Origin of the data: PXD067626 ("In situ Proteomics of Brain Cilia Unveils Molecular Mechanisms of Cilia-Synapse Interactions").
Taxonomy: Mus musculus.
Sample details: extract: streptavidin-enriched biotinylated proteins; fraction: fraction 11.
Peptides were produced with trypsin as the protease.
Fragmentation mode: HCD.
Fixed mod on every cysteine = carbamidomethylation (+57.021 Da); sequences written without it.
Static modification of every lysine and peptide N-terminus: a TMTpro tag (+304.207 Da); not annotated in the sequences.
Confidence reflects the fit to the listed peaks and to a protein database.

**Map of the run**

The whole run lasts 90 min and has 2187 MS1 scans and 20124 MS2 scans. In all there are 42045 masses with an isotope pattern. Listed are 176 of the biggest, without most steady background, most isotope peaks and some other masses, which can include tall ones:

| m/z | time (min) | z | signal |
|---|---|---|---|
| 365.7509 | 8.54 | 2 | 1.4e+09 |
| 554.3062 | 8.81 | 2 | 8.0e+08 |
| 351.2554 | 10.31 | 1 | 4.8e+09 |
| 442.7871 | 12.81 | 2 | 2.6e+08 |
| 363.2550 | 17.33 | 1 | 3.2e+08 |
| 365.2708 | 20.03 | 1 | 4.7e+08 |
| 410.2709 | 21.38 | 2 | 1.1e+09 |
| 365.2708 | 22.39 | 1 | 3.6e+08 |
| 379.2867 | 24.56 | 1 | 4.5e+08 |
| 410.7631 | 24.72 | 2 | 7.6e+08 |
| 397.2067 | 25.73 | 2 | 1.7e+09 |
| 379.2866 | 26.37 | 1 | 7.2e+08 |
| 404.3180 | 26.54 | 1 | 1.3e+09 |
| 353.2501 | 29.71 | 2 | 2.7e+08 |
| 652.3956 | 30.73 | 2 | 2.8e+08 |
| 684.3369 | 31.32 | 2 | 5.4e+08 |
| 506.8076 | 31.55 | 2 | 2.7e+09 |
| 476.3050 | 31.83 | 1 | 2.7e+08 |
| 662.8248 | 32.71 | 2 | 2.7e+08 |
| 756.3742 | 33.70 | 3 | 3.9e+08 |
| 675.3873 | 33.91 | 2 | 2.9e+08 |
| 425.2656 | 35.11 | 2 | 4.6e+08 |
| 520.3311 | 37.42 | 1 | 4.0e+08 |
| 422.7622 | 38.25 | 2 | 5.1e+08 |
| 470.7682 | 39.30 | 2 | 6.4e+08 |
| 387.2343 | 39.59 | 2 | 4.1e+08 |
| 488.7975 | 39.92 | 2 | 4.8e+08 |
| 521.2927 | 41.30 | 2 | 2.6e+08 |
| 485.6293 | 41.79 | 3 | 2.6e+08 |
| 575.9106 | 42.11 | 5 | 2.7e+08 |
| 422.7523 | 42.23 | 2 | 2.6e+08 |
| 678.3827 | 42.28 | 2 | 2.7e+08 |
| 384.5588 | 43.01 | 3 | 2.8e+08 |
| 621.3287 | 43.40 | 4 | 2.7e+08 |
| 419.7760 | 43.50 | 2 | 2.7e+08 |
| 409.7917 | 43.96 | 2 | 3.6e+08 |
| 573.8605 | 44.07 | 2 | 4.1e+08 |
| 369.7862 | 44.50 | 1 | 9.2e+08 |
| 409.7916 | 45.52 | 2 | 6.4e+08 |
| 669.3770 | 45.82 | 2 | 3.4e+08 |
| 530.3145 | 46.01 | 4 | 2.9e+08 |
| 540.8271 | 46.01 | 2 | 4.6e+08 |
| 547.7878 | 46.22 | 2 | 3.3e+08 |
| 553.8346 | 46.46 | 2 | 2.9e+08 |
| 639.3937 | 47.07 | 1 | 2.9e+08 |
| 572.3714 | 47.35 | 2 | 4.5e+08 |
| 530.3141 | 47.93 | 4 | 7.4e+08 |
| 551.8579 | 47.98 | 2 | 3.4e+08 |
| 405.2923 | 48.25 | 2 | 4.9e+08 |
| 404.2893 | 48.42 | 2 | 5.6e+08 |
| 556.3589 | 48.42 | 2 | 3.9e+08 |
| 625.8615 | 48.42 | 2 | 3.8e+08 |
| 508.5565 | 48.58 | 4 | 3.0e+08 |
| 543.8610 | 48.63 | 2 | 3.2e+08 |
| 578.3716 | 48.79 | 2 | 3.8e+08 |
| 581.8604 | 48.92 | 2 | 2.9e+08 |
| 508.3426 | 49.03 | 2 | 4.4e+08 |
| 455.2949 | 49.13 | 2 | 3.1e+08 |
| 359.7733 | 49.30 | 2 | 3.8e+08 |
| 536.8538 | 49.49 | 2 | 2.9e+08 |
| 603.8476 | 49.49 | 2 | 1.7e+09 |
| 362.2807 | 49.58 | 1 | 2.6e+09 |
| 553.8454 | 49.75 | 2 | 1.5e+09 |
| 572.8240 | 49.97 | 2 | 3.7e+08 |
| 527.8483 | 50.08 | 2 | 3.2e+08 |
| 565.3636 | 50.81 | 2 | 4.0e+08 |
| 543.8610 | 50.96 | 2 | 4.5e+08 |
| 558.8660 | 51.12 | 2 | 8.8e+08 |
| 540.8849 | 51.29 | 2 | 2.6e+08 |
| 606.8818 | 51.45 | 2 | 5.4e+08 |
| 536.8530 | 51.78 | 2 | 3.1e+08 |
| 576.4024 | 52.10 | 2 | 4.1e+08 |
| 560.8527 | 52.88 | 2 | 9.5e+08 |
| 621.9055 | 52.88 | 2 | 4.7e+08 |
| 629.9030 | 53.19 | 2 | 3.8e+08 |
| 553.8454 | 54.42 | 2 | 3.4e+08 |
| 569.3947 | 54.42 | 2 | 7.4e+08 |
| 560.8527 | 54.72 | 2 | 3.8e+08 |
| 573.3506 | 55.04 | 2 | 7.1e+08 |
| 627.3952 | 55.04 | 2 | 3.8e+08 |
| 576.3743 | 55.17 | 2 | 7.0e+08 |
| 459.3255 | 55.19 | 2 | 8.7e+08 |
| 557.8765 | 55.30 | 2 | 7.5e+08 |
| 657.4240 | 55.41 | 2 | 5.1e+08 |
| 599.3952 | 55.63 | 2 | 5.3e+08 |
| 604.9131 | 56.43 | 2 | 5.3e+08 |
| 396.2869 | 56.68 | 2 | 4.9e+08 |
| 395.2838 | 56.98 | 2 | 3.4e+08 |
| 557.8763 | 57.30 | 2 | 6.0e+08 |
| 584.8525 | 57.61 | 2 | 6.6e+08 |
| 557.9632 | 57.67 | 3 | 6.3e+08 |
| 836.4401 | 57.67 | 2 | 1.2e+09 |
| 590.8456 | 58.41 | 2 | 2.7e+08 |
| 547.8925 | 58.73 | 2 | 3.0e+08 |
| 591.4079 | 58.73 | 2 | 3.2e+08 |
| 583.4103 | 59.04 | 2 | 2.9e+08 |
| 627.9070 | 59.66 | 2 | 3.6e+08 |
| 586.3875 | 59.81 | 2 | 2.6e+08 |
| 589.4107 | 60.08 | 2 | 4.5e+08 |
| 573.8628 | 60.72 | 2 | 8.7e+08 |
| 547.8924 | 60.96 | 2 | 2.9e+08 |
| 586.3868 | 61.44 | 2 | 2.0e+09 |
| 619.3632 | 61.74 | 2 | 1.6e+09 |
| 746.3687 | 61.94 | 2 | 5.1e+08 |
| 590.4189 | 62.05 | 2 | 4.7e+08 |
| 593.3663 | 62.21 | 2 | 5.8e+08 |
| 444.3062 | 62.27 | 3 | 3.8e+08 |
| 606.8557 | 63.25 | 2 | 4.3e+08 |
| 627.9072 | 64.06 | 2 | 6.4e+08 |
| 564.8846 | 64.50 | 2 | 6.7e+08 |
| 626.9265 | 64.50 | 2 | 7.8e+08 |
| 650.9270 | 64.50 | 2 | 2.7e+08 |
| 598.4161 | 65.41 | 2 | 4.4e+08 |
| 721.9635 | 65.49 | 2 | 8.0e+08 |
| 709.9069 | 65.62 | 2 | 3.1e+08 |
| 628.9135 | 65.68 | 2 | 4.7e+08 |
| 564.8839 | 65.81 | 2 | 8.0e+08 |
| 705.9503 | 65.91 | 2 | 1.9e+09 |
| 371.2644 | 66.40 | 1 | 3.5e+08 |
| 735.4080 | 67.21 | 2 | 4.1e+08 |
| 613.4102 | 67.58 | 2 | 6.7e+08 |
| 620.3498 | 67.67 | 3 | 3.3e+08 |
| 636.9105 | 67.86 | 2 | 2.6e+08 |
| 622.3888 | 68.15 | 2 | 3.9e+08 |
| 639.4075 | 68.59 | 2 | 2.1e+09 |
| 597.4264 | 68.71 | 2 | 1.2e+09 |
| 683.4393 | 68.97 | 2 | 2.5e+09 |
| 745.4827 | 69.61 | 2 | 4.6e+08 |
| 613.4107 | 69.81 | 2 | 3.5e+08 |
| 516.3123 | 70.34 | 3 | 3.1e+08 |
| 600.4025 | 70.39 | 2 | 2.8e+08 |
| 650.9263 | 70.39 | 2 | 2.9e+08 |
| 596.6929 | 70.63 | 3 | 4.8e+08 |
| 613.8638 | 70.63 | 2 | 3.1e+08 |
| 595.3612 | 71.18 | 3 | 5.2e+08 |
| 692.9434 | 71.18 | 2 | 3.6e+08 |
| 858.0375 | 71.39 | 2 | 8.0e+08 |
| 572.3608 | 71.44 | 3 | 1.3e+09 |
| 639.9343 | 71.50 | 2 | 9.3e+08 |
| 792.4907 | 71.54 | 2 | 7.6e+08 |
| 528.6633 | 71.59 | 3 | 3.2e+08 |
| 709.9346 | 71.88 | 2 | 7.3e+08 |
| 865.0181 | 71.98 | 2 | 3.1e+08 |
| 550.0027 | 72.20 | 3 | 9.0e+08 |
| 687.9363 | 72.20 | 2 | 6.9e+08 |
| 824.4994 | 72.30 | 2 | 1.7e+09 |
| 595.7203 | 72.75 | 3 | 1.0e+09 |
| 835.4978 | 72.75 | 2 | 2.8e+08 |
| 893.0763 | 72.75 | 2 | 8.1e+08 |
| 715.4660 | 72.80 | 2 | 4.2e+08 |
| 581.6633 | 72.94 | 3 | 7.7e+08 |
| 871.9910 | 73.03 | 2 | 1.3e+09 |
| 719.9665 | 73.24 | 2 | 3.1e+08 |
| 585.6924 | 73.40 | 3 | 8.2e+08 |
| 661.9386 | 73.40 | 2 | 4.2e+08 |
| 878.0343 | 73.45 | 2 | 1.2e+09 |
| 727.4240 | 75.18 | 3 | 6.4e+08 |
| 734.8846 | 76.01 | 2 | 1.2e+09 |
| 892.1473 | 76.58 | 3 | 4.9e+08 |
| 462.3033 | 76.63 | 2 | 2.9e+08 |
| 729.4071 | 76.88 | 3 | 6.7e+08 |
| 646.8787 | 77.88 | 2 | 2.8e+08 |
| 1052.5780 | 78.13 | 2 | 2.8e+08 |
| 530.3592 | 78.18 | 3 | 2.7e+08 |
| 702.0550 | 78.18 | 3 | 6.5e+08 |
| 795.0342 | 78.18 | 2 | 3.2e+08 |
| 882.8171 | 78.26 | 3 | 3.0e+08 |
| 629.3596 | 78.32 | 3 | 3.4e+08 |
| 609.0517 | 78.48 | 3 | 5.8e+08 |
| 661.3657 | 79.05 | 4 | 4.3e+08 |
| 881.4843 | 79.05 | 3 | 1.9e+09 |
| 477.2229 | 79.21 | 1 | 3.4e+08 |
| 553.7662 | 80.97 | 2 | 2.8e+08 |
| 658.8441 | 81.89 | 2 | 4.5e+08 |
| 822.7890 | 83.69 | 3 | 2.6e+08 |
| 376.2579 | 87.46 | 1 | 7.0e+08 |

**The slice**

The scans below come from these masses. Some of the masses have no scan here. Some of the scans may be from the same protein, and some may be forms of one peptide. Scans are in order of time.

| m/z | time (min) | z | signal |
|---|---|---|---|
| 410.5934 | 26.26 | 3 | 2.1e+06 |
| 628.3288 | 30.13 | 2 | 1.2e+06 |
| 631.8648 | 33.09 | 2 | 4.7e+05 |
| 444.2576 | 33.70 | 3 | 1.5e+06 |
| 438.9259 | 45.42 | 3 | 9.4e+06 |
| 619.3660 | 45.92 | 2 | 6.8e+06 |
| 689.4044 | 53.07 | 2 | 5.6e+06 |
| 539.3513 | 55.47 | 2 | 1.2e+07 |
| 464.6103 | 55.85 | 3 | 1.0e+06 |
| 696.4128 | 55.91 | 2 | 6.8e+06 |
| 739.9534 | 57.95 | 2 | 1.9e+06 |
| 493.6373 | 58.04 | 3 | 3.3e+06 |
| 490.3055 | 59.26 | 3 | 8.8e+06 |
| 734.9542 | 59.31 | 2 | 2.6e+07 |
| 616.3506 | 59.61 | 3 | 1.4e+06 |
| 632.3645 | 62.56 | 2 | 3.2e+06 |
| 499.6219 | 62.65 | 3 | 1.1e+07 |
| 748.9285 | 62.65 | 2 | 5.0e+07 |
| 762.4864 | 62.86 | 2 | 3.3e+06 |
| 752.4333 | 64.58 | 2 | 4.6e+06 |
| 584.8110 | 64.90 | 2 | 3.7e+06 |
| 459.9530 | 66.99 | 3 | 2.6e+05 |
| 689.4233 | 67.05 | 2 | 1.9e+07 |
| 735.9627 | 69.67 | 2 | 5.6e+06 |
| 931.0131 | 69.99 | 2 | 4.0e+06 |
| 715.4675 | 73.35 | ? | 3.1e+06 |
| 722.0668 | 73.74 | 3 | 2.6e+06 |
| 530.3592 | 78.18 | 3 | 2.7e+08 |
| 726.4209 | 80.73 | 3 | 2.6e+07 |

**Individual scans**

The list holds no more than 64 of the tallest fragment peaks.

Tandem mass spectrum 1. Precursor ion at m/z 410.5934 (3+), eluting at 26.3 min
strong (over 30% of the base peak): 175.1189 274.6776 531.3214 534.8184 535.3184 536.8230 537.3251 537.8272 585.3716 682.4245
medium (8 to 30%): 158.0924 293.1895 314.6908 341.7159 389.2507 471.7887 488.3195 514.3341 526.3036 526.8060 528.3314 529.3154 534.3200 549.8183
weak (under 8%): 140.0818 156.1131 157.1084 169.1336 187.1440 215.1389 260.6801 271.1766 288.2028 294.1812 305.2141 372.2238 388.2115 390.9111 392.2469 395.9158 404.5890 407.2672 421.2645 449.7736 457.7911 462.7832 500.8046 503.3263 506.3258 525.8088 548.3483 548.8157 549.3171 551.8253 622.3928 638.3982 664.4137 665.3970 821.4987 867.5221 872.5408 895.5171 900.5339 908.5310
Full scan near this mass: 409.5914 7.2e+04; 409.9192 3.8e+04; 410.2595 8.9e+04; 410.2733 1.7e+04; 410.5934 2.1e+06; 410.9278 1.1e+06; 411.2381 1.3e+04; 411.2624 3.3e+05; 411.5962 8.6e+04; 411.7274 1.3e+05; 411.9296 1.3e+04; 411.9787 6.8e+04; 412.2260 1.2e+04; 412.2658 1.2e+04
Match: SRPPVTLR (secure, 99%)
From: Poly(rC)-binding protein 2 (Pcbp2, Q61990) (or a close relative)
What each peak is: y6 = 682.4245, y1 = 175.1189, y5 = 585.3716, b2-NH3 = 531.3214, b2++ = 274.6776, y6++ = 341.7159, b6++ = 471.7887, y1-NH3 = 158.0924, y3 = 389.2507, b3-NH3++ = 314.6908, y4 = 488.3195, y5++ = 293.1895, b7++ = 528.3314, b1 = 392.2469, y6-NH3 = 665.3970, int TL-CO = 187.1440, y7-NH3 = 821.4987, y2-NH3 = 271.1766, b5++ = 421.2645, b6-H2O++ = 462.7832, tag ion = 305.2141, precursor-H2O+++ = 404.5890, y2 = 288.2028, y6-H2O = 664.4137, y1-H2O = 157.1084, y3-NH3 = 372.2238, int TL = 215.1389, int PPV = 294.1812, b2 = 548.3483

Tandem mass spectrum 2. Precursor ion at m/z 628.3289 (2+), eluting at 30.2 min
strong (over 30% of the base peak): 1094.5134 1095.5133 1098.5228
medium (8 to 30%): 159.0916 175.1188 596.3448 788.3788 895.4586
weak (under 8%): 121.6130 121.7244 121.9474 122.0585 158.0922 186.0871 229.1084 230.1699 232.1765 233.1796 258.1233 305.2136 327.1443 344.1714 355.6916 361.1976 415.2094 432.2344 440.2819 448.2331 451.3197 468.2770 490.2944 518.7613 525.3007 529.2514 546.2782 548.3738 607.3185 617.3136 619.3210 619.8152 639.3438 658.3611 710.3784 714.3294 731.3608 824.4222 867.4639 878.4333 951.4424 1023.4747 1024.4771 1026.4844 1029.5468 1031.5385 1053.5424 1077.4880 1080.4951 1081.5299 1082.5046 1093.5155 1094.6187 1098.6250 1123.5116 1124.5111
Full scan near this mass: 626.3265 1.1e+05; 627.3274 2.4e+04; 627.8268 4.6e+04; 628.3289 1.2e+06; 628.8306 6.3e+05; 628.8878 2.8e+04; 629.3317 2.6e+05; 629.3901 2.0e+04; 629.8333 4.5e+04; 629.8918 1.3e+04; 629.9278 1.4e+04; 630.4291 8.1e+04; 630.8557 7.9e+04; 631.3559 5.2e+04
Match: YGNANAWR (secure, 99%)
From: Serine/threonine-protein phosphatase 6 catalytic subunit (Ppp6c, Q9CQR6)
What each peak is: b6 = 895.4586, y1 = 175.1188, imm W = 159.0916, y7 = 788.3788, b5 = 824.4222, b4 = 710.3784, b1 = 468.2770, y2-NH3 = 344.1714, precursor-NH3++ = 619.8152, b3 = 639.3438, y1-NH3 = 158.0922, b7 = 1081.5299, y4-NH3 = 529.2514, precursor-H2O++ = 619.3210, a6 = 867.4639, y6-NH3 = 714.3294, y5 = 617.3136, a1 = 440.2819, y2 = 361.1976, b2 = 525.3007, tag ion = 305.2136, y3 = 432.2344, a7 = 1053.5424, y6 = 731.3608, y4 = 546.2782, b6-NH3 = 878.4333, y3-NH3 = 415.2094

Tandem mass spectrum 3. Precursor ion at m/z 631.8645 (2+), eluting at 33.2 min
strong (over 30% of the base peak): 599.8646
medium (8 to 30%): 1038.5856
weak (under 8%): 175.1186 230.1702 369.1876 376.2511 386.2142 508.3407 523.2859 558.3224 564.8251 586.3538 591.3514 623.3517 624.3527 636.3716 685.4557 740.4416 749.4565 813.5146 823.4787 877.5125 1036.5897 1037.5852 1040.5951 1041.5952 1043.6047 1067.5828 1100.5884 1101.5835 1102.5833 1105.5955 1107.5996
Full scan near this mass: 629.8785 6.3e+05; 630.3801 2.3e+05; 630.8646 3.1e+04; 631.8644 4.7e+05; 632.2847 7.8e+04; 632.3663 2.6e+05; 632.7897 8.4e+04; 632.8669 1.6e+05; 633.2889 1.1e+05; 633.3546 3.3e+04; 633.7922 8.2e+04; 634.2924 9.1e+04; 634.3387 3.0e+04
Match: AM(+15.99)LLQPNR (probable, 85%)
From: ADP-ribosylhydrolase ARH1 (Adprh, P54923)
What each peak is: precursor-CH4SO++ = 599.8646, y3-NH3 = 369.1876, b5-CH4SO = 813.5146, y1 = 175.1186, b5 = 877.5125, b1 = 376.2511, y3 = 386.2142, b3 = 636.3716, b4-CH4SO = 685.4557, y7-CH4SO = 823.4787, precursor-NH3++ = 623.3517, b4 = 749.4565, y6 = 740.4416, b2 = 523.2859

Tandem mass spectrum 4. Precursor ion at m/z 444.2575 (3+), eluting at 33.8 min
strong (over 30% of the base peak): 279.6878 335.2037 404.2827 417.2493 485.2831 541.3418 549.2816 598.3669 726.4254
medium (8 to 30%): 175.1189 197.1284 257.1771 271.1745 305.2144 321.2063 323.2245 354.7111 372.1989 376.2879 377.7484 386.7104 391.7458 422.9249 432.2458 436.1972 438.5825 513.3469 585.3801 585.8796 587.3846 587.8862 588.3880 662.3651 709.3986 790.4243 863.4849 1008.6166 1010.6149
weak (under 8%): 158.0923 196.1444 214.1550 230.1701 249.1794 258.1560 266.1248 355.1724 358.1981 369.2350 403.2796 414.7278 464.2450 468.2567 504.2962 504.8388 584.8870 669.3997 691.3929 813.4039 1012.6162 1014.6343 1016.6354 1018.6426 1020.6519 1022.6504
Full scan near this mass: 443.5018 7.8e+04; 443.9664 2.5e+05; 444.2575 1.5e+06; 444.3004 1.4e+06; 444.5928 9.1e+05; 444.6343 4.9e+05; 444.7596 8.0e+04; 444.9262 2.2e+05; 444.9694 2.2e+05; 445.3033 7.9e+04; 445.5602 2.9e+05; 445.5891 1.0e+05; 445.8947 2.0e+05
Match: VHQILNM(+15.99)R (secure, 99%)
From: Beta-catenin-like protein 1 (Ctnnbl1, Q9CWL8)
What each peak is: b1 = 404.2827, b2 = 541.3418, b3++ = 335.2037, y5-CH4SO = 598.3669, y4-CH4SO = 485.2831, y6-CH4SO = 726.4254, y4 = 549.2816, b2++ = 271.1745, y5 = 662.3651, a1 = 376.2879, precursor-CH4SO+++ = 422.9249, y3-CH4SO = 372.1989, a2 = 513.3469, y1 = 175.1189, y3 = 436.1972, tag ion = 305.2144, y6 = 790.4243, b4++ = 391.7458, precursor-NH3+++ = 438.5825, y7-CH4SO = 863.4849, y7-CH4SO++ = 432.2458, int HQ = 266.1248, b3 = 669.3997, y1-NH3 = 158.0923, y2-CH4SO = 258.1560, y7++ = 464.2450

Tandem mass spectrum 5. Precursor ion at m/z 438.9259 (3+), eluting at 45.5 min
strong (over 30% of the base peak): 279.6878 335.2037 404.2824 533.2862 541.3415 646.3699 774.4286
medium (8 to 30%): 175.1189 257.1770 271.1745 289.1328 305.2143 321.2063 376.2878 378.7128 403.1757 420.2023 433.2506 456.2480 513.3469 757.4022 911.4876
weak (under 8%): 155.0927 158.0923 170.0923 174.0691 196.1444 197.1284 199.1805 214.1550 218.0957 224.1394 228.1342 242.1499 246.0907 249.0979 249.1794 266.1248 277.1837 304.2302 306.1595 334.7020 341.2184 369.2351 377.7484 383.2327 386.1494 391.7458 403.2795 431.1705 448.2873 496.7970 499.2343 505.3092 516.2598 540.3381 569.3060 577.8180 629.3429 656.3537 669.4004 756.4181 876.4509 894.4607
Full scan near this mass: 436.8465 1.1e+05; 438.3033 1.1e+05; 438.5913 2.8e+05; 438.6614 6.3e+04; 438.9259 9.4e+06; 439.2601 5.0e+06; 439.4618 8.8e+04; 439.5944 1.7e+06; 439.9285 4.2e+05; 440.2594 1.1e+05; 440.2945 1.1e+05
Against scan 4, the neutral mass is about 15.99 Da lighter. Recurring here: scan 4's b1, b2, b2++, b3, b3++, b4++ and y1. Moved by the same mass, divided by the ion's charge: scan 4's y3 to 420.2023, y4 to 533.2862, y5 to 646.3699, y6 to 774.4286, y7++ to 456.2480.
Match: VHQILNMR (secure, 99%)
From: Beta-catenin-like protein 1 (Ctnnbl1, Q9CWL8)
What each peak is: b1 = 404.2824, y4 = 533.2862, y5 = 646.3699, b2 = 541.3415, y6 = 774.4286, b3++ = 335.2037, a1 = 376.2878, y3 = 420.2023, y1 = 175.1189, b2++ = 271.1745, precursor-NH3+++ = 433.2506, y6-NH3 = 757.4022, a2 = 513.3469, y7 = 911.4876, tag ion = 305.2143, y7++ = 456.2480, y3-NH3 = 403.1757, y2-NH3 = 289.1328, y2 = 306.1595, int QI-CO = 214.1550, y1-NH3 = 158.0923, int HQ = 266.1248, b4++ = 391.7458, y4-NH3 = 516.2598, int LN = 228.1342, b3 = 669.4004, int NM-CO = 218.0957, int NM = 246.0907, y7-NH3 = 894.4607, y5-NH3 = 629.3429, int ILN = 341.2184, int QI = 242.1499, b6++ = 505.3092, b5++ = 448.2873, b4-NH3++ = 383.2327, b6-NH3++ = 496.7970

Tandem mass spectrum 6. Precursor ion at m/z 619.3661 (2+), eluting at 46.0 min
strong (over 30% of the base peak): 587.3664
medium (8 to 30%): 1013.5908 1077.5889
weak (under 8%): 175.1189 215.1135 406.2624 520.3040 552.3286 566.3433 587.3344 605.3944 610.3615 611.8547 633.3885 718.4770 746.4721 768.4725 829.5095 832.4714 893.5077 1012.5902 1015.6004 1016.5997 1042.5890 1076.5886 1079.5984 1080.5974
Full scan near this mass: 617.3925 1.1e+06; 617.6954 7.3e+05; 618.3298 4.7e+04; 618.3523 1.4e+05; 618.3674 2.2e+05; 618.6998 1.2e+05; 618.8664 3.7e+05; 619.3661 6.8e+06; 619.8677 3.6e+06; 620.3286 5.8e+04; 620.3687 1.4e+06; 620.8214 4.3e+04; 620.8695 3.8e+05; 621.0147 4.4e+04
Match: TGGIIM(+15.99)LGR (probable, 90%)
From: Acetoacetyl-CoA synthetase (Aacs, Q9D2R0)
What each peak is: precursor-CH4SO++ = 587.3664, b4 = 633.3885, b5 = 746.4721, a5 = 718.4770, y1 = 175.1189, precursor-H2O++ = 610.3615, b6 = 893.5077, a4 = 605.3944, y8-CH4SO = 768.4725, b1 = 406.2624, b3 = 520.3040, y8 = 832.4714, b6-CH4SO = 829.5095, y2-NH3 = 215.1135

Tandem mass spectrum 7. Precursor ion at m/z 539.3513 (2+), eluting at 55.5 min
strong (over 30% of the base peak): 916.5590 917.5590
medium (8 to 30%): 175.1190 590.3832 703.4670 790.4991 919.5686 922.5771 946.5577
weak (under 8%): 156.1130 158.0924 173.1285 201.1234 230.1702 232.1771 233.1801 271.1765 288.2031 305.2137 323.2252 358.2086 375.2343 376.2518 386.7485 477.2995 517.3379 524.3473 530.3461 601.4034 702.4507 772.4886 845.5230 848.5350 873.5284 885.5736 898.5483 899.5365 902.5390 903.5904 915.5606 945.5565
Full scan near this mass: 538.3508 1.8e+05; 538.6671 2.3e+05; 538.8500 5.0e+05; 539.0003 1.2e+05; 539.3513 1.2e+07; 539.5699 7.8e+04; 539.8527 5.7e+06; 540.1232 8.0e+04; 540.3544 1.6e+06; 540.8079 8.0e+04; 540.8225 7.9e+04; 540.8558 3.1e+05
Match: ATLLSLR (secure, 99%)
From: Focadhesin (Focad, A2AKG8)
What each peak is: y1 = 175.1190, b5 = 790.4991, b3 = 590.3832, b4 = 703.4670, precursor-H2O++ = 530.3461, b5-H2O = 772.4886, y1-NH3 = 158.0924, b2 = 477.2995, y6 = 702.4507, b6-H2O = 885.5736, b1 = 376.2518, y2-NH3 = 271.1765, y3-NH3 = 358.2086, b6 = 903.5904, y2 = 288.2031, y3 = 375.2343, y5 = 601.4034, tag ion = 305.2137

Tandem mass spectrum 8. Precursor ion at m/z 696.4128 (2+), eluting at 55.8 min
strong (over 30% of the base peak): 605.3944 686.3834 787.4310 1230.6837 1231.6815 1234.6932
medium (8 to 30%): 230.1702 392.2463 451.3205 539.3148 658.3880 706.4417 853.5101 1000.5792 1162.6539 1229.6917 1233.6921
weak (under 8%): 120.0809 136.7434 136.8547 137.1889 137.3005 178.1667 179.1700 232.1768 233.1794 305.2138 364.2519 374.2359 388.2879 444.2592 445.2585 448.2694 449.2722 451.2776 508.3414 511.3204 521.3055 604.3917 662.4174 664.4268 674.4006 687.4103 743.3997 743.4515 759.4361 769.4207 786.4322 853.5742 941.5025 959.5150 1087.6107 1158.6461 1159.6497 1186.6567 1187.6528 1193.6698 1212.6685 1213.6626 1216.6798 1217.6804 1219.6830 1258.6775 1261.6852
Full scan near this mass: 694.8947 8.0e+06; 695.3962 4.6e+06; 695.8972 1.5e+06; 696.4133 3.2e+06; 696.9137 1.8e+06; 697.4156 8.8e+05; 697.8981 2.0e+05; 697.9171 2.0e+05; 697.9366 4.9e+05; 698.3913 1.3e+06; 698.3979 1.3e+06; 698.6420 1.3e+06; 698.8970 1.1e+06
Match: SFFTPGK (secure, 99%)
From: Sister chromatid cohesion protein PDS5 homolog B (Pds5b, Q4VA53)
What each peak is: y3 = 605.3944, b4 = 787.4310, b3 = 686.3834, y4 = 706.4417, b1 = 392.2463, b2 = 539.3148, y5 = 853.5101, y6 = 1000.5792, y1 = 451.3205, a3 = 658.3880, precursor-H2O++ = 687.4103, tag ion = 305.2138, a4 = 759.4361, b4-H2O = 769.4207, a2 = 511.3204, y2 = 508.3414, b6 = 941.5025, b2-H2O = 521.3055, a1 = 364.2519, imm F = 120.0809

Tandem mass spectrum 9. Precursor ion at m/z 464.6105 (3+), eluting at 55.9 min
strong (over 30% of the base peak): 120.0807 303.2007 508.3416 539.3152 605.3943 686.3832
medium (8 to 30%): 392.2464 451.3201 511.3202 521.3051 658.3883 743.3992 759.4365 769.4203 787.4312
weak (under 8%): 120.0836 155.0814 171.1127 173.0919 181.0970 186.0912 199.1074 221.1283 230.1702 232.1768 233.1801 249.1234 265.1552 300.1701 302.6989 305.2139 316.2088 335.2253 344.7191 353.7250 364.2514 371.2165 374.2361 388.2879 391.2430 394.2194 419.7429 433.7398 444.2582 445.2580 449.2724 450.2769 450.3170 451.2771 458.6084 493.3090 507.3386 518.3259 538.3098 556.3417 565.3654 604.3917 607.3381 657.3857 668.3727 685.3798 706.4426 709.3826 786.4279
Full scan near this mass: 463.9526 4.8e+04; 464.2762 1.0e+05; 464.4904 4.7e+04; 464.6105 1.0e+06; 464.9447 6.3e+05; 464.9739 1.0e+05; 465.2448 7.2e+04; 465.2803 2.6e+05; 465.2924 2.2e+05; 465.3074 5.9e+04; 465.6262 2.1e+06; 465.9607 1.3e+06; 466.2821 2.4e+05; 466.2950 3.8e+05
Same neutral mass as scan 8, at another charge and at about the same time. Recurring here: that scan's b1, b2, b3, b4, y1, y2, y3 and y4.
Match: SFFTPGK (secure, 99%)
From: Sister chromatid cohesion protein PDS5 homolog B (Pds5b, Q4VA53)
What each peak is: y2 = 508.3416, y3++ = 303.2007, b3 = 686.3832, y3 = 605.3943, imm F = 120.0807, b2 = 539.3152, b4 = 787.4312, a3 = 658.3883, y1 = 451.3201, b1 = 392.2464, a2 = 511.3202, a4 = 759.4365, b4-H2O = 769.4203, b2-H2O = 521.3051, tag ion = 305.2139, int PG = 155.0814, int FT = 249.1234, y4 = 706.4426, y4++ = 353.7250, precursor-H2O+++ = 458.6084, a1 = 364.2514, int TP-CO = 171.1127, b3-H2O = 668.3727, int TP-H2O = 181.0970, int TP = 199.1074, int FT-CO = 221.1283, y4-H2O++ = 344.7191

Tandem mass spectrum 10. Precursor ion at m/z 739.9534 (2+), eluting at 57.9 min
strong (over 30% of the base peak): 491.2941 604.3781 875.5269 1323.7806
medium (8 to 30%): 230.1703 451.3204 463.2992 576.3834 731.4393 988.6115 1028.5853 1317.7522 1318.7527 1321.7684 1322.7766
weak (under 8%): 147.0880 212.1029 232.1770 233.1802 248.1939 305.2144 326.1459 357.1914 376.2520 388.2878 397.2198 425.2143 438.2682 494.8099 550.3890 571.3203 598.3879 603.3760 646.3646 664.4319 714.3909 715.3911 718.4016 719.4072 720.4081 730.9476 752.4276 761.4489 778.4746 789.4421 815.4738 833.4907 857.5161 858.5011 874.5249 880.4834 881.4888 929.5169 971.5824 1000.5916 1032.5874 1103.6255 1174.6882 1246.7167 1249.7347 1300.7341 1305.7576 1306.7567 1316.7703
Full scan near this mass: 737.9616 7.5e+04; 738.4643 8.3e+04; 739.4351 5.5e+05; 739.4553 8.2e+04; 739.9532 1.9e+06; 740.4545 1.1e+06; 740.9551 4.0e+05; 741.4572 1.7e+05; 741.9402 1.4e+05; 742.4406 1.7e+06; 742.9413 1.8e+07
Match: WIPNNVK (secure, 99%)
From: Tubulin beta-2A chain (Tubb2a, Q7TMM9) (or a close relative)
What each peak is: y5 = 875.5269, b2 = 604.3781, b1 = 491.2941, y1 = 451.3204, y6 = 988.6115, a1 = 463.2992, precursor-NH3++ = 731.4393, b6 = 1028.5853, a2 = 576.3834, tag ion = 305.2144, y3 = 664.4319, y5-NH3 = 858.5011, y2 = 550.3890, b5 = 929.5169, y4 = 778.4746, b4 = 815.4738, int PNN = 326.1459, int PNNV = 425.2143, precursor-H2O++ = 730.9476, y5++ = 438.2682, y6++ = 494.8099, int PN = 212.1029, y6-NH3 = 971.5824, a6 = 1000.5916, y4-NH3 = 761.4489

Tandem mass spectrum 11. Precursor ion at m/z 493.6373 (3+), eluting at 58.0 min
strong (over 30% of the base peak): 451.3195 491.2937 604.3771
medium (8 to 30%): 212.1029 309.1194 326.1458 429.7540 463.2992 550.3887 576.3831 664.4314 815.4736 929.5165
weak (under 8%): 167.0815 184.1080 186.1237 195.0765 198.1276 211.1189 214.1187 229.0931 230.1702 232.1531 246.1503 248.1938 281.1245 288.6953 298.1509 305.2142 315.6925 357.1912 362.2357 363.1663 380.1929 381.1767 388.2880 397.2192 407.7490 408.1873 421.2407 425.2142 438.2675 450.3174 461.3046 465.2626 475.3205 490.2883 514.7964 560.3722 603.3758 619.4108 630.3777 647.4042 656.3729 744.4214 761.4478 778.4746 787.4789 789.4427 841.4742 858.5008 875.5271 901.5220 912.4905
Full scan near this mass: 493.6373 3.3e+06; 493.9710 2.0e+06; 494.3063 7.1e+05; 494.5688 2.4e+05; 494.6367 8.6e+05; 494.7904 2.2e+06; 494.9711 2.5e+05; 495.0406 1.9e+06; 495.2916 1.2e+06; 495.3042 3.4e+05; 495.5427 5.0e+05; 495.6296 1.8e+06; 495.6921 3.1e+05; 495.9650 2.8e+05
The same neutral mass as scan 10, in a different charge state and at about the same time. The peaks in common include that scan's b4, b5, y1, y2, y3, y4, y5 and y5++.
Match: WIPNNVK (secure, 99%)
From: Tubulin beta-2A chain (Tubb2a, Q7TMM9) (or a close relative)
What each peak is: b2 = 604.3771, y1 = 451.3195, b1 = 491.2937, int PN = 212.1029, int PNN = 326.1458, y2 = 550.3887, b4 = 815.4736, y3 = 664.4314, b5 = 929.5165, a1 = 463.2992, a2 = 576.3831, y5-NH3++ = 429.7540, y4-NH3 = 761.4478, tag ion = 305.2142, b5-NH3 = 912.4905, y5++ = 438.2675, y4 = 778.4746, y5-NH3 = 858.5008, int NV-CO = 186.1237, y3-NH3 = 647.4042, int PN-CO = 184.1080, int PNNV = 425.2142, y5 = 875.5271, int NN = 229.0931, a5 = 901.5220, a4 = 787.4789, int NV = 214.1187

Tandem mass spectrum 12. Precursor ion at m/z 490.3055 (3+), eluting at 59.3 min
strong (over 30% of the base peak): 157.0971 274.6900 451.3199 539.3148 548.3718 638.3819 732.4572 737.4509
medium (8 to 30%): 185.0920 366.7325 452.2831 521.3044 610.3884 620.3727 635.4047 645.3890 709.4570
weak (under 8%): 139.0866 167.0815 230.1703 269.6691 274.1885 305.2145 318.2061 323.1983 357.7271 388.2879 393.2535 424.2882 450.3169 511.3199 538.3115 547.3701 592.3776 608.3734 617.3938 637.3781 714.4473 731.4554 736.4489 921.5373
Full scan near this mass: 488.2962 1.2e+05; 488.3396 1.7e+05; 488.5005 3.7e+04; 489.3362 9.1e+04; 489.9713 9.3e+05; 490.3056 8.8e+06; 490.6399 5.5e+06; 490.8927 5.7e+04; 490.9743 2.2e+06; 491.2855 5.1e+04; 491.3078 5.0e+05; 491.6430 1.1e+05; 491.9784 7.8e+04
Match: FSVVPSPK (secure, 99%)
From: Tubulin beta-5 chain (Tubb5, P99024) (or a close relative)
What each peak is: b3 = 638.3819, y2 = 548.3718, y2++ = 274.6900, b4 = 737.4509, y4 = 732.4572, b2 = 539.3148, int PS-CO = 157.0971, y1 = 451.3199, int PS = 185.0920, b3-H2O = 620.3727, a3 = 610.3884, y3 = 635.4047, b1 = 452.2831, b2-H2O = 521.3044, y4++ = 366.7325, a4 = 709.4570, y3++ = 318.2061, int PS-H2O = 167.0815, y4-H2O = 714.4473, tag ion = 305.2145, b6 = 921.5373, y3-H2O = 617.3938, a1 = 424.2882, a2 = 511.3199, y4-H2O++ = 357.7271

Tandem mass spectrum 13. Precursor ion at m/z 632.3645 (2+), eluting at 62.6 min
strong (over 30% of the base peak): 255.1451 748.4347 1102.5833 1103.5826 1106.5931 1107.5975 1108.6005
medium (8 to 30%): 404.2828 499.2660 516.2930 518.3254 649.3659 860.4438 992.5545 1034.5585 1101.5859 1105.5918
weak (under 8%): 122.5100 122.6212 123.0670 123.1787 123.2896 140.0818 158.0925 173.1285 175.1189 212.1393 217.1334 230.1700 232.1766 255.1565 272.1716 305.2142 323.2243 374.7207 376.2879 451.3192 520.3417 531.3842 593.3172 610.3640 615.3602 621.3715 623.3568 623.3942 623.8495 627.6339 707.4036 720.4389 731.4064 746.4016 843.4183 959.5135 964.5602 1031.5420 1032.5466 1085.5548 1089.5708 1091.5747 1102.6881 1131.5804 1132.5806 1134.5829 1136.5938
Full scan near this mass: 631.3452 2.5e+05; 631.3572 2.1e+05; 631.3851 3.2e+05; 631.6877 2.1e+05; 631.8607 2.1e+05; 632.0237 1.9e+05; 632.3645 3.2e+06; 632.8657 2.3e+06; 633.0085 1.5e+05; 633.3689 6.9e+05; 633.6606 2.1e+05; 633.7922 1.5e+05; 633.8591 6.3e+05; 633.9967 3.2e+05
Match: VNMVPFPR (secure, 99%)
From: Tubulin beta-2A chain (Tubb2a, Q7TMM9) (or a close relative)
What each peak is: b4 = 748.4347, y2-NH3 = 255.1451, b3 = 649.3659, y7 = 860.4438, y4 = 516.2930, b1 = 404.2828, b6 = 992.5545, b2 = 518.3254, y4-NH3 = 499.2660, y1 = 175.1189, y2 = 272.1716, precursor-NH3++ = 623.8495, tag ion = 305.2142, y5 = 615.3602, a1 = 376.2879, y6 = 746.4016, a4 = 720.4389, a6 = 964.5602, a3 = 621.3715, y1-NH3 = 158.0925, precursor-H2O++ = 623.3568, y7-NH3 = 843.4183, b4-NH3 = 731.4064

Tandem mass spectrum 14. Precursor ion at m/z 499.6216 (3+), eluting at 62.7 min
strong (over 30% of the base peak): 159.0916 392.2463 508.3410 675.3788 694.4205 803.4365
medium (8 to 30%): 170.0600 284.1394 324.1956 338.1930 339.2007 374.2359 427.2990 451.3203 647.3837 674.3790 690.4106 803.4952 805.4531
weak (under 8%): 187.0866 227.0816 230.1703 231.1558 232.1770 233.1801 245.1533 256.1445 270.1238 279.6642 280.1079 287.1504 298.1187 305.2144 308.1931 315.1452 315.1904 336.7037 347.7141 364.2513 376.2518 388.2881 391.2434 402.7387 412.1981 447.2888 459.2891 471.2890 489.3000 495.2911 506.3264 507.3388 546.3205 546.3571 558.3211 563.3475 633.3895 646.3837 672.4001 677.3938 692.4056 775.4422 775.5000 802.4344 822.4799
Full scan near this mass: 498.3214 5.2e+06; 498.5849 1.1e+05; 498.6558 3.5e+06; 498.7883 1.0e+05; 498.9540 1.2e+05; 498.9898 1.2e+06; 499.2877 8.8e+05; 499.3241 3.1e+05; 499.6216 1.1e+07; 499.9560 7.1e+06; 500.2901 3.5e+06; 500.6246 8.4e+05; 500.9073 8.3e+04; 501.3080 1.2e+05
Match: SPWQWGK (secure, 99%)
From: ADP-ribosylhydrolase ARH1 (Adprh, P54923)
What each peak is: imm W = 159.0916, y2 = 508.3410, y3 = 694.4205, b1 = 392.2463, b4 = 803.4365, b3 = 675.3788, y3-NH3++ = 339.2007, y1 = 451.3203, a3 = 647.3837, y4-NH3 = 805.4531, int PW = 284.1394, a4 = 775.4422, tag ion = 305.2144, b2-H2O = 471.2890, y4 = 822.4799, b2 = 489.3000, y3++ = 347.7141, int PWQ = 412.1981, a1 = 364.2513, int PW-CO = 256.1445, y3-NH3 = 677.3938, int WQ-CO = 287.1504, int WQ = 315.1452

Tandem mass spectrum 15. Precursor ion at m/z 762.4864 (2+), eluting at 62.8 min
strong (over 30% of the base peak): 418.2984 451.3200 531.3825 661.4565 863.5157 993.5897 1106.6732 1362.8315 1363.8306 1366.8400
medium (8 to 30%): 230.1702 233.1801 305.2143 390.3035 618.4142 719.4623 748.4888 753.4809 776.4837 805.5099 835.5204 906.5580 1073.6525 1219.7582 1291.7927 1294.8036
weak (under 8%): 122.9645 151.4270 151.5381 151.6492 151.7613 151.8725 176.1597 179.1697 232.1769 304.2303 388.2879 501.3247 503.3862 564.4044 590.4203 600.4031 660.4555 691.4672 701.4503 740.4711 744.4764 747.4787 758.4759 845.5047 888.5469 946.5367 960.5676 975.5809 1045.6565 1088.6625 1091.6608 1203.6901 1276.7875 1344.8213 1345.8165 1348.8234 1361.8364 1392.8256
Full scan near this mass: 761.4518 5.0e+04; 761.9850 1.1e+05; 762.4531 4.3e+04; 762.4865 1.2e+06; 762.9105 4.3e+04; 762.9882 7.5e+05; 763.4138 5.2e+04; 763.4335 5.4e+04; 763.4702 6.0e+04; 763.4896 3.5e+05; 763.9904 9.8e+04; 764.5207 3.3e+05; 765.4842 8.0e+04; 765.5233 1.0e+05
Match: ILSTGSPLK (secure, 99%)
From: Acetoacetyl-CoA synthetase (Aacs, Q9D2R0)
What each peak is: y3 = 661.4565, b1 = 418.2984, y8 = 1106.6732, b6 = 863.5157, y7 = 993.5897, y1 = 451.3200, b2 = 531.3825, y5 = 805.5099, precursor-H2O++ = 753.4809, y6 = 906.5580, a1 = 390.3035, b8 = 1073.6525, tag ion = 305.2143, b3 = 618.4142, y4 = 748.4888, b4 = 719.4623, b5 = 776.4837, a6 = 835.5204, b6-H2O = 845.5047, b4-H2O = 701.4503, a8 = 1045.6565, y8-H2O = 1088.6625, y2 = 564.4044, a4 = 691.4672, b5-H2O = 758.4759, y7-H2O = 975.5809, b3-H2O = 600.4031, a2 = 503.3862, y6-H2O = 888.5469, a3 = 590.4203, b7 = 960.5676

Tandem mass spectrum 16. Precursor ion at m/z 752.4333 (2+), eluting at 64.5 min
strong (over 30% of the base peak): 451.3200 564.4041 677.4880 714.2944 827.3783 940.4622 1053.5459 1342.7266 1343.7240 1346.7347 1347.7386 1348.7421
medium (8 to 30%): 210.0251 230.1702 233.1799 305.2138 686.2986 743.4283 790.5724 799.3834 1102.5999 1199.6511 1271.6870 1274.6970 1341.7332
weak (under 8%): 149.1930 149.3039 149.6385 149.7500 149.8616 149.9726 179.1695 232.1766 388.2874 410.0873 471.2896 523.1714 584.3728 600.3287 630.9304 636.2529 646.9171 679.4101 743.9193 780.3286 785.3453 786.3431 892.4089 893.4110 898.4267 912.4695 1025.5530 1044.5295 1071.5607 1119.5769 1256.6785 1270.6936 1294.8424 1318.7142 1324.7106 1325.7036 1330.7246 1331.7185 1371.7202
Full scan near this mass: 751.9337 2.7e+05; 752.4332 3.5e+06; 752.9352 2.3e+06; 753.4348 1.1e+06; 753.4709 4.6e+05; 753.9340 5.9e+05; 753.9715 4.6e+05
Match: unidentified

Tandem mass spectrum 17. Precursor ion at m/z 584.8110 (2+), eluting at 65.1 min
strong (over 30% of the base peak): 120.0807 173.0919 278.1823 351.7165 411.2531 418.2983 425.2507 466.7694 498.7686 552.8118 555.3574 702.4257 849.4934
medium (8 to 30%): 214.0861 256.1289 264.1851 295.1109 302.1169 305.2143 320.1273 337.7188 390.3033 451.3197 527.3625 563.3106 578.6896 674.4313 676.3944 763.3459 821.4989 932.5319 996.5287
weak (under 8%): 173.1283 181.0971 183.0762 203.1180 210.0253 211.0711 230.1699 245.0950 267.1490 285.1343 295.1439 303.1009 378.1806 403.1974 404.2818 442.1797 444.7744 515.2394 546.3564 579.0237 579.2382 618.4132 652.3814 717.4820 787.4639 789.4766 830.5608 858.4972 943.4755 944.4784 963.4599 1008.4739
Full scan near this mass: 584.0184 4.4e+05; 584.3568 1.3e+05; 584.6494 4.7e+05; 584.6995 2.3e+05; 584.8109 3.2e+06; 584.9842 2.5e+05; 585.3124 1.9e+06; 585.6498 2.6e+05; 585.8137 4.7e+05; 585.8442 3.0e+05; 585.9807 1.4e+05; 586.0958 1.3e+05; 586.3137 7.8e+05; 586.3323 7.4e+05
Match: LHFFM(+15.99)PG (probable, 95%)
From: Tubulin beta-2A chain (Tubb2a, Q7TMM9) (or a close relative)
What each peak is: b2 = 555.3574, y2 = 173.0919, imm F = 120.0807, b5++ = 498.7686, b4++ = 425.2507, b1 = 418.2983, b4 = 849.4934, b3 = 702.4257, precursor-CH4SO++ = 552.8118, b5 = 996.5287, b5-CH4SO = 932.5319, a3 = 674.4313, y3 = 320.1273, y3-CH4SO = 256.1289, a4 = 821.4989, a1 = 390.3033, int FM(+15.99) = 295.1109, a2 = 527.3625, y3-H2O = 302.1169, tag ion = 305.2143, int FFM(+15.99) = 442.1797, int FF-CO = 267.1490, int M(+15.99)P = 245.0950, int FF = 295.1439, int HF = 285.1343, y4-CH4SO = 403.1974, int HFFM(+15.99) = 579.2382

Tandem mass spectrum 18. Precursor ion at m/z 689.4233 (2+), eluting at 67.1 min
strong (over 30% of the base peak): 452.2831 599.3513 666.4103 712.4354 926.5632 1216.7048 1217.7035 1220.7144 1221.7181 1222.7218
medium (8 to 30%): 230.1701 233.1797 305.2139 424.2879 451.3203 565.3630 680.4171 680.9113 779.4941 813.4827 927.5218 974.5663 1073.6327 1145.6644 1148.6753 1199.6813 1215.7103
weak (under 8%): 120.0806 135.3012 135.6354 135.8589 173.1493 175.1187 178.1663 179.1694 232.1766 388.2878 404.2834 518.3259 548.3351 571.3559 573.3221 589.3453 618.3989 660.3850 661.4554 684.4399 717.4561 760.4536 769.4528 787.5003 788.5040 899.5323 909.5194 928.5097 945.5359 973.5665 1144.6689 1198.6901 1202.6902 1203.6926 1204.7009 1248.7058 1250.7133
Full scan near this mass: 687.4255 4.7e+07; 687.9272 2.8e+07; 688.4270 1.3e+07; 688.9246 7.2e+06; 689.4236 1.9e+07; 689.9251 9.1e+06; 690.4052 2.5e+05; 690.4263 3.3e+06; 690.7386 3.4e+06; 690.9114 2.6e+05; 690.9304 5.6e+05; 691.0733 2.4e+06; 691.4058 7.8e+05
Match: FFITGGK (probable, 95%)
From: Focadhesin (Focad, A2AKG8)
What each peak is: y4 = 666.4103, b1 = 452.2831, b3 = 712.4354, y6 = 926.5632, b2 = 599.3513, y5 = 779.4941, y1 = 451.3203, y3 = 565.3630, tag ion = 305.2139, b4 = 813.4827, a1 = 424.2879, b6 = 927.5218, precursor-NH3++ = 680.9113, precursor-H2O++ = 680.4171, a2 = 571.3559, a3 = 684.4399, b6-H2O = 909.5194, imm F = 120.0806, a6 = 899.5323, y3-NH3 = 548.3351

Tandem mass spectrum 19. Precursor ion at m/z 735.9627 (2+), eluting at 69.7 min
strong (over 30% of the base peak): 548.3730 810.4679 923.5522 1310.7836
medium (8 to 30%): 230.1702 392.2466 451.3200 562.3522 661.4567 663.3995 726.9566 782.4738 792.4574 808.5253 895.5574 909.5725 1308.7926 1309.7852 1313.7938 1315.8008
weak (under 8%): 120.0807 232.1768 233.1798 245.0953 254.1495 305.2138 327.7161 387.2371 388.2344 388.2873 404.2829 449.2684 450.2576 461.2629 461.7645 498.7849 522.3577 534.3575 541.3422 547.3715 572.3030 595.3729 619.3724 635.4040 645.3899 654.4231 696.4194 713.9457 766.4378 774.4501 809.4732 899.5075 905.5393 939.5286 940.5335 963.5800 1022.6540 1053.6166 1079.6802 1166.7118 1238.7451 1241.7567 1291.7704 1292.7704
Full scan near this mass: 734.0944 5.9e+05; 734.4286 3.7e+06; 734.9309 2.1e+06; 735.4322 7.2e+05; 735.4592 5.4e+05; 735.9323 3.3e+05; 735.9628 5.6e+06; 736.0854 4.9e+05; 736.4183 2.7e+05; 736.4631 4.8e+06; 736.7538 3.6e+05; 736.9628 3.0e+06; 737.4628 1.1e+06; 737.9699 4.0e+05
Match: SGLTFLPK (secure, 99%)
From: GPI inositol-deacylase (Pgap1, Q3UUQ7)
What each peak is: y2 = 548.3730, b6 = 923.5522, b5 = 810.4679, b4 = 663.3995, y3 = 661.4567, b3 = 562.3522, b5-H2O = 792.4574, y4 = 808.5253, y5 = 909.5725, a6 = 895.5574, a5 = 782.4738, y1 = 451.3200, b1 = 392.2466, precursor-H2O++ = 726.9566, tag ion = 305.2138, b2 = 449.2684, y7 = 1079.6802, a3 = 534.3575, imm F = 120.0807, b4-H2O = 645.3899, a4 = 635.4040, b6-H2O = 905.5393, y6 = 1022.6540

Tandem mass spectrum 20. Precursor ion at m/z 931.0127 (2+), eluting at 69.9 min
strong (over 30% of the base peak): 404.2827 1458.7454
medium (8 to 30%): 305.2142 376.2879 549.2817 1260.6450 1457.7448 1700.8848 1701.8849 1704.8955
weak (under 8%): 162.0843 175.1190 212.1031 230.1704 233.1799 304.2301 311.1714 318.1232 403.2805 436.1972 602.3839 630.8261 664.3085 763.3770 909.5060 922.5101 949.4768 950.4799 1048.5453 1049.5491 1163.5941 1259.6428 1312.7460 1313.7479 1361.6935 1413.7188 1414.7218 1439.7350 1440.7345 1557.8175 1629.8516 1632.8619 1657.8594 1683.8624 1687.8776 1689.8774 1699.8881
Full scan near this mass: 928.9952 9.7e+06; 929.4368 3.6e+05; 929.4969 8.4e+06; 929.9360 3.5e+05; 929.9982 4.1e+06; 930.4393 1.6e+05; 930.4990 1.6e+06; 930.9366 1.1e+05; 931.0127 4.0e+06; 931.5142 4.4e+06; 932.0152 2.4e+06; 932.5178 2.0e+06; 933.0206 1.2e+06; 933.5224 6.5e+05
Match: VPTPNVSVVDLTCR (secure, 99%)
From: Glyceraldehyde-3-phosphate dehydrogenase (Gapdh, P16858) (or a close relative)
What each peak is: b1 = 404.2827, y13 = 1457.7448, a1 = 376.2879, y4 = 549.2817, tag ion = 305.2142, b3 = 602.3839, y11 = 1259.6428, y8 isotope = 950.4799, y8 = 949.4768, y1 = 175.1190, int PNV = 311.1714, y5 = 664.3085, y2-NH3 = 318.1232, y9 isotope = 1049.5491, b10 = 1312.7460, y6 = 763.3770, y9 = 1048.5453, y3 = 436.1972, y13-H2O = 1439.7350

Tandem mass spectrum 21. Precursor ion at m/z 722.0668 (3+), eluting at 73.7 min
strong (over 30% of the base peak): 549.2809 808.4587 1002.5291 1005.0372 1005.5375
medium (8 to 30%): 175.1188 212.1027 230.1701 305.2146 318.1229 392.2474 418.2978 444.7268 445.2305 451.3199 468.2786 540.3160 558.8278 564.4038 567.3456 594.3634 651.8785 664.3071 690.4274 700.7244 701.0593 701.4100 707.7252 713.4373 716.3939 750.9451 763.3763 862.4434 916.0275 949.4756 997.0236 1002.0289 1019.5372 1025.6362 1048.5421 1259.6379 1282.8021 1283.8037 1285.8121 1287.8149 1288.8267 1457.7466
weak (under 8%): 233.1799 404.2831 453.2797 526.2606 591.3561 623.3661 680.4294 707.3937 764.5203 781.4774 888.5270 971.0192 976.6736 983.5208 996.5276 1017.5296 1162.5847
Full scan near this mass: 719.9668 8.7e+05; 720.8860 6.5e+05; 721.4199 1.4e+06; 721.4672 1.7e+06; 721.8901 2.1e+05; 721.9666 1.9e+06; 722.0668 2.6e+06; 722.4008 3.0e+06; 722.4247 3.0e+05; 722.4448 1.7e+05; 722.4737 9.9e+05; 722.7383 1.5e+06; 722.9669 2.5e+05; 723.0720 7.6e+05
Compared with scan 20, this peptide measures about 303.17 Da heavier. Shared peaks include that scan's y1, y4, y5, y6, y8, y9, y11 and y13.
Match: FRVPTPNVSVVDLTCR (secure, 99%)
From: Glyceraldehyde-3-phosphate dehydrogenase (Gapdh, P16858) (or a close relative)
What each peak is: y4 = 549.2809, b12++ = 808.4587, y8 = 949.4756, y6 = 763.3763, y1 = 175.1188, b9++ = 651.8785, tag ion = 305.2146, y11 = 1259.6379, precursor-NH3+++ = 716.3939, y13 = 1457.7466, b3-NH3 = 690.4274, y7 = 862.4434, b11++ = 750.9451, b7++ = 558.8278, b10++ = 701.4100, y5 = 664.3071, y9 = 1048.5421, y2-NH3 = 318.1229, b5-NH3 = 888.5270, b5++ = 453.2797, b2-NH3 = 591.3561, y10 = 1162.5847

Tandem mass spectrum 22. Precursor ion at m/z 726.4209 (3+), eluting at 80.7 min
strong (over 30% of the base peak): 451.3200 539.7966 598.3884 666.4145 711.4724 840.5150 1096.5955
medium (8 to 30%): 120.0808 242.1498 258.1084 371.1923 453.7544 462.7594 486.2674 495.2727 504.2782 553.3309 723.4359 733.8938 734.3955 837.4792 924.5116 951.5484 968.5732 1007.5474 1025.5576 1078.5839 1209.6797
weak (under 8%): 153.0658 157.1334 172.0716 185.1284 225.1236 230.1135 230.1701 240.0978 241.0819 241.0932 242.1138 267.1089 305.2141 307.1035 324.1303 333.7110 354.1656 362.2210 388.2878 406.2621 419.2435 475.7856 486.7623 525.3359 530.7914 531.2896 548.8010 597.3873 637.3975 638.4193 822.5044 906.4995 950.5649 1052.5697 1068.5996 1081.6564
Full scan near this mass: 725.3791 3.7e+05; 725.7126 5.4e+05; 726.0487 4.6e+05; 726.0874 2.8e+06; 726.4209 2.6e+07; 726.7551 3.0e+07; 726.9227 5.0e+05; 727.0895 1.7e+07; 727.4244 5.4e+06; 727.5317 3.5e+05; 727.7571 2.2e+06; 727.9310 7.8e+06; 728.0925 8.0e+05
Match: TFIGNSTAIQELFK (secure, 99%)
From: Tubulin beta-2A chain (Tubb2a, Q7TMM9) (or a close relative)
What each peak is: y2 = 598.3884, y1 = 451.3200, b8 = 1096.5955, y3 = 711.4724, b3 = 666.4145, y4 = 840.5150, b2 = 553.3309, b4 = 723.4359, b9 = 1209.6797, int QE = 258.1084, b5 = 837.4792, y5 = 968.5732, b7 = 1025.5576, int IQE = 371.1923, int IQ = 242.1498, y5-NH3 = 951.5484, b6 = 924.5116, imm F = 120.0808, b7-H2O = 1007.5474, b8-H2O = 1078.5839, b1 = 406.2621, int GN = 172.0716, int QE-H2O = 240.0978, y5-H2O++ = 475.7856, y4-H2O = 822.5044, int AI-CO = 157.1334, int QE-CO = 230.1135, b6-H2O = 906.4995, tag ion = 305.2141, y6 = 1081.6564, a8 = 1068.5996, a3 = 638.4193, y5-H2O = 950.5649, int AI = 185.1284, a2 = 525.3359

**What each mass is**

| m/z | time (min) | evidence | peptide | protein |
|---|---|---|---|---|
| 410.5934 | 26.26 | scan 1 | SRPPVTLR | Pcbp2 (or a close relative) |
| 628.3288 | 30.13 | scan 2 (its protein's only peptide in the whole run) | YGNANAWR | Ppp6c (rests on one peptide) |
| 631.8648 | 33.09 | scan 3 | AM(+15.99)LLQPNR | Adprh |
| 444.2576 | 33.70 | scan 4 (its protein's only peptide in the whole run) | VHQILNM(+15.99)R | Ctnnbl1 (rests on one peptide) |
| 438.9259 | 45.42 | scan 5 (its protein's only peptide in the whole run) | VHQILNMR | Ctnnbl1 (rests on one peptide) |
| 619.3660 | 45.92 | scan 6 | TGGIIM(+15.99)LGR | Aacs |
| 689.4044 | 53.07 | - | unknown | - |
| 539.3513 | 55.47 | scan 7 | ATLLSLR | Focad |
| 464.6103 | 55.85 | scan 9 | SFFTPGK | Pds5b |
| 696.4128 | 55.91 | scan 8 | SFFTPGK | Pds5b |
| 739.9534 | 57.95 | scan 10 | WIPNNVK | Tubb2a (or a close relative) |
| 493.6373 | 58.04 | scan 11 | WIPNNVK | Tubb2a (or a close relative) |
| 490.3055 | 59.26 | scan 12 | FSVVPSPK | Tubb5 (or a close relative) |
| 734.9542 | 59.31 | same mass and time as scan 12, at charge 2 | FSVVPSPK | Tubb5 (or a close relative) |
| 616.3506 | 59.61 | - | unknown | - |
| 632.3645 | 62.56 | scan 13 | VNMVPFPR | Tubb2a (or a close relative) |
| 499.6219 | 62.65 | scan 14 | SPWQWGK | Adprh |
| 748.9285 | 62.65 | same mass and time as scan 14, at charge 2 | SPWQWGK | Adprh |
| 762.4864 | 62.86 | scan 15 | ILSTGSPLK | Aacs |
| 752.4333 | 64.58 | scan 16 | unknown | - |
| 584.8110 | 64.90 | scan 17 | LHFFM(+15.99)PG | Tubb2a (or a close relative) |
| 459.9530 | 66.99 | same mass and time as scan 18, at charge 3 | FFITGGK | Focad |
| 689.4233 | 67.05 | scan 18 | FFITGGK | Focad |
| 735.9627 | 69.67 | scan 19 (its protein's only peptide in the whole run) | SGLTFLPK | Pgap1 (rests on one peptide) |
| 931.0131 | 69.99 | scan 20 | VPTPNVSVVDLTCR | Gapdh (or a close relative) |
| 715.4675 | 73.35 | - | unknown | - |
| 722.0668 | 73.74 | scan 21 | FRVPTPNVSVVDLTCR | Gapdh (or a close relative) |
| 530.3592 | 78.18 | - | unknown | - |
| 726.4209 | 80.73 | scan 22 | TFIGNSTAIQELFK | Tubb2a (or a close relative) |

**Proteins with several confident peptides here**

- Scans 3 and 14: 2 peptides of ADP-ribosylhydrolase ARH1 (Adprh, P54923). These scans cover residues 112-119 and 192-198 of its 362 residues.
- Scans 6 and 15: 2 peptides of Acetoacetyl-CoA synthetase (Aacs, Q9D2R0). These scans cover residues 407-415 and 531-539 of its 672 residues.
- Scans 7 and 18: 2 peptides of Focadhesin (Focad, A2AKG8). These scans cover residues 1367-1373 and 1775-1781 of its 1798 residues.
- Scans 10, 11, 13, 17 and 22: 4 peptides of Tubulin beta-2A chain (Tubb2a, Q7TMM9). These scans cover residues 255-269, 344-350 and 366-379 of its 445 residues. Each could also come from a close relative.
- Scans 20 and 21: 2 peptides of Glyceraldehyde-3-phosphate dehydrogenase (Gapdh, P16858). These scans cover residues 231-246 of its 333 residues. Each could also come from a close relative.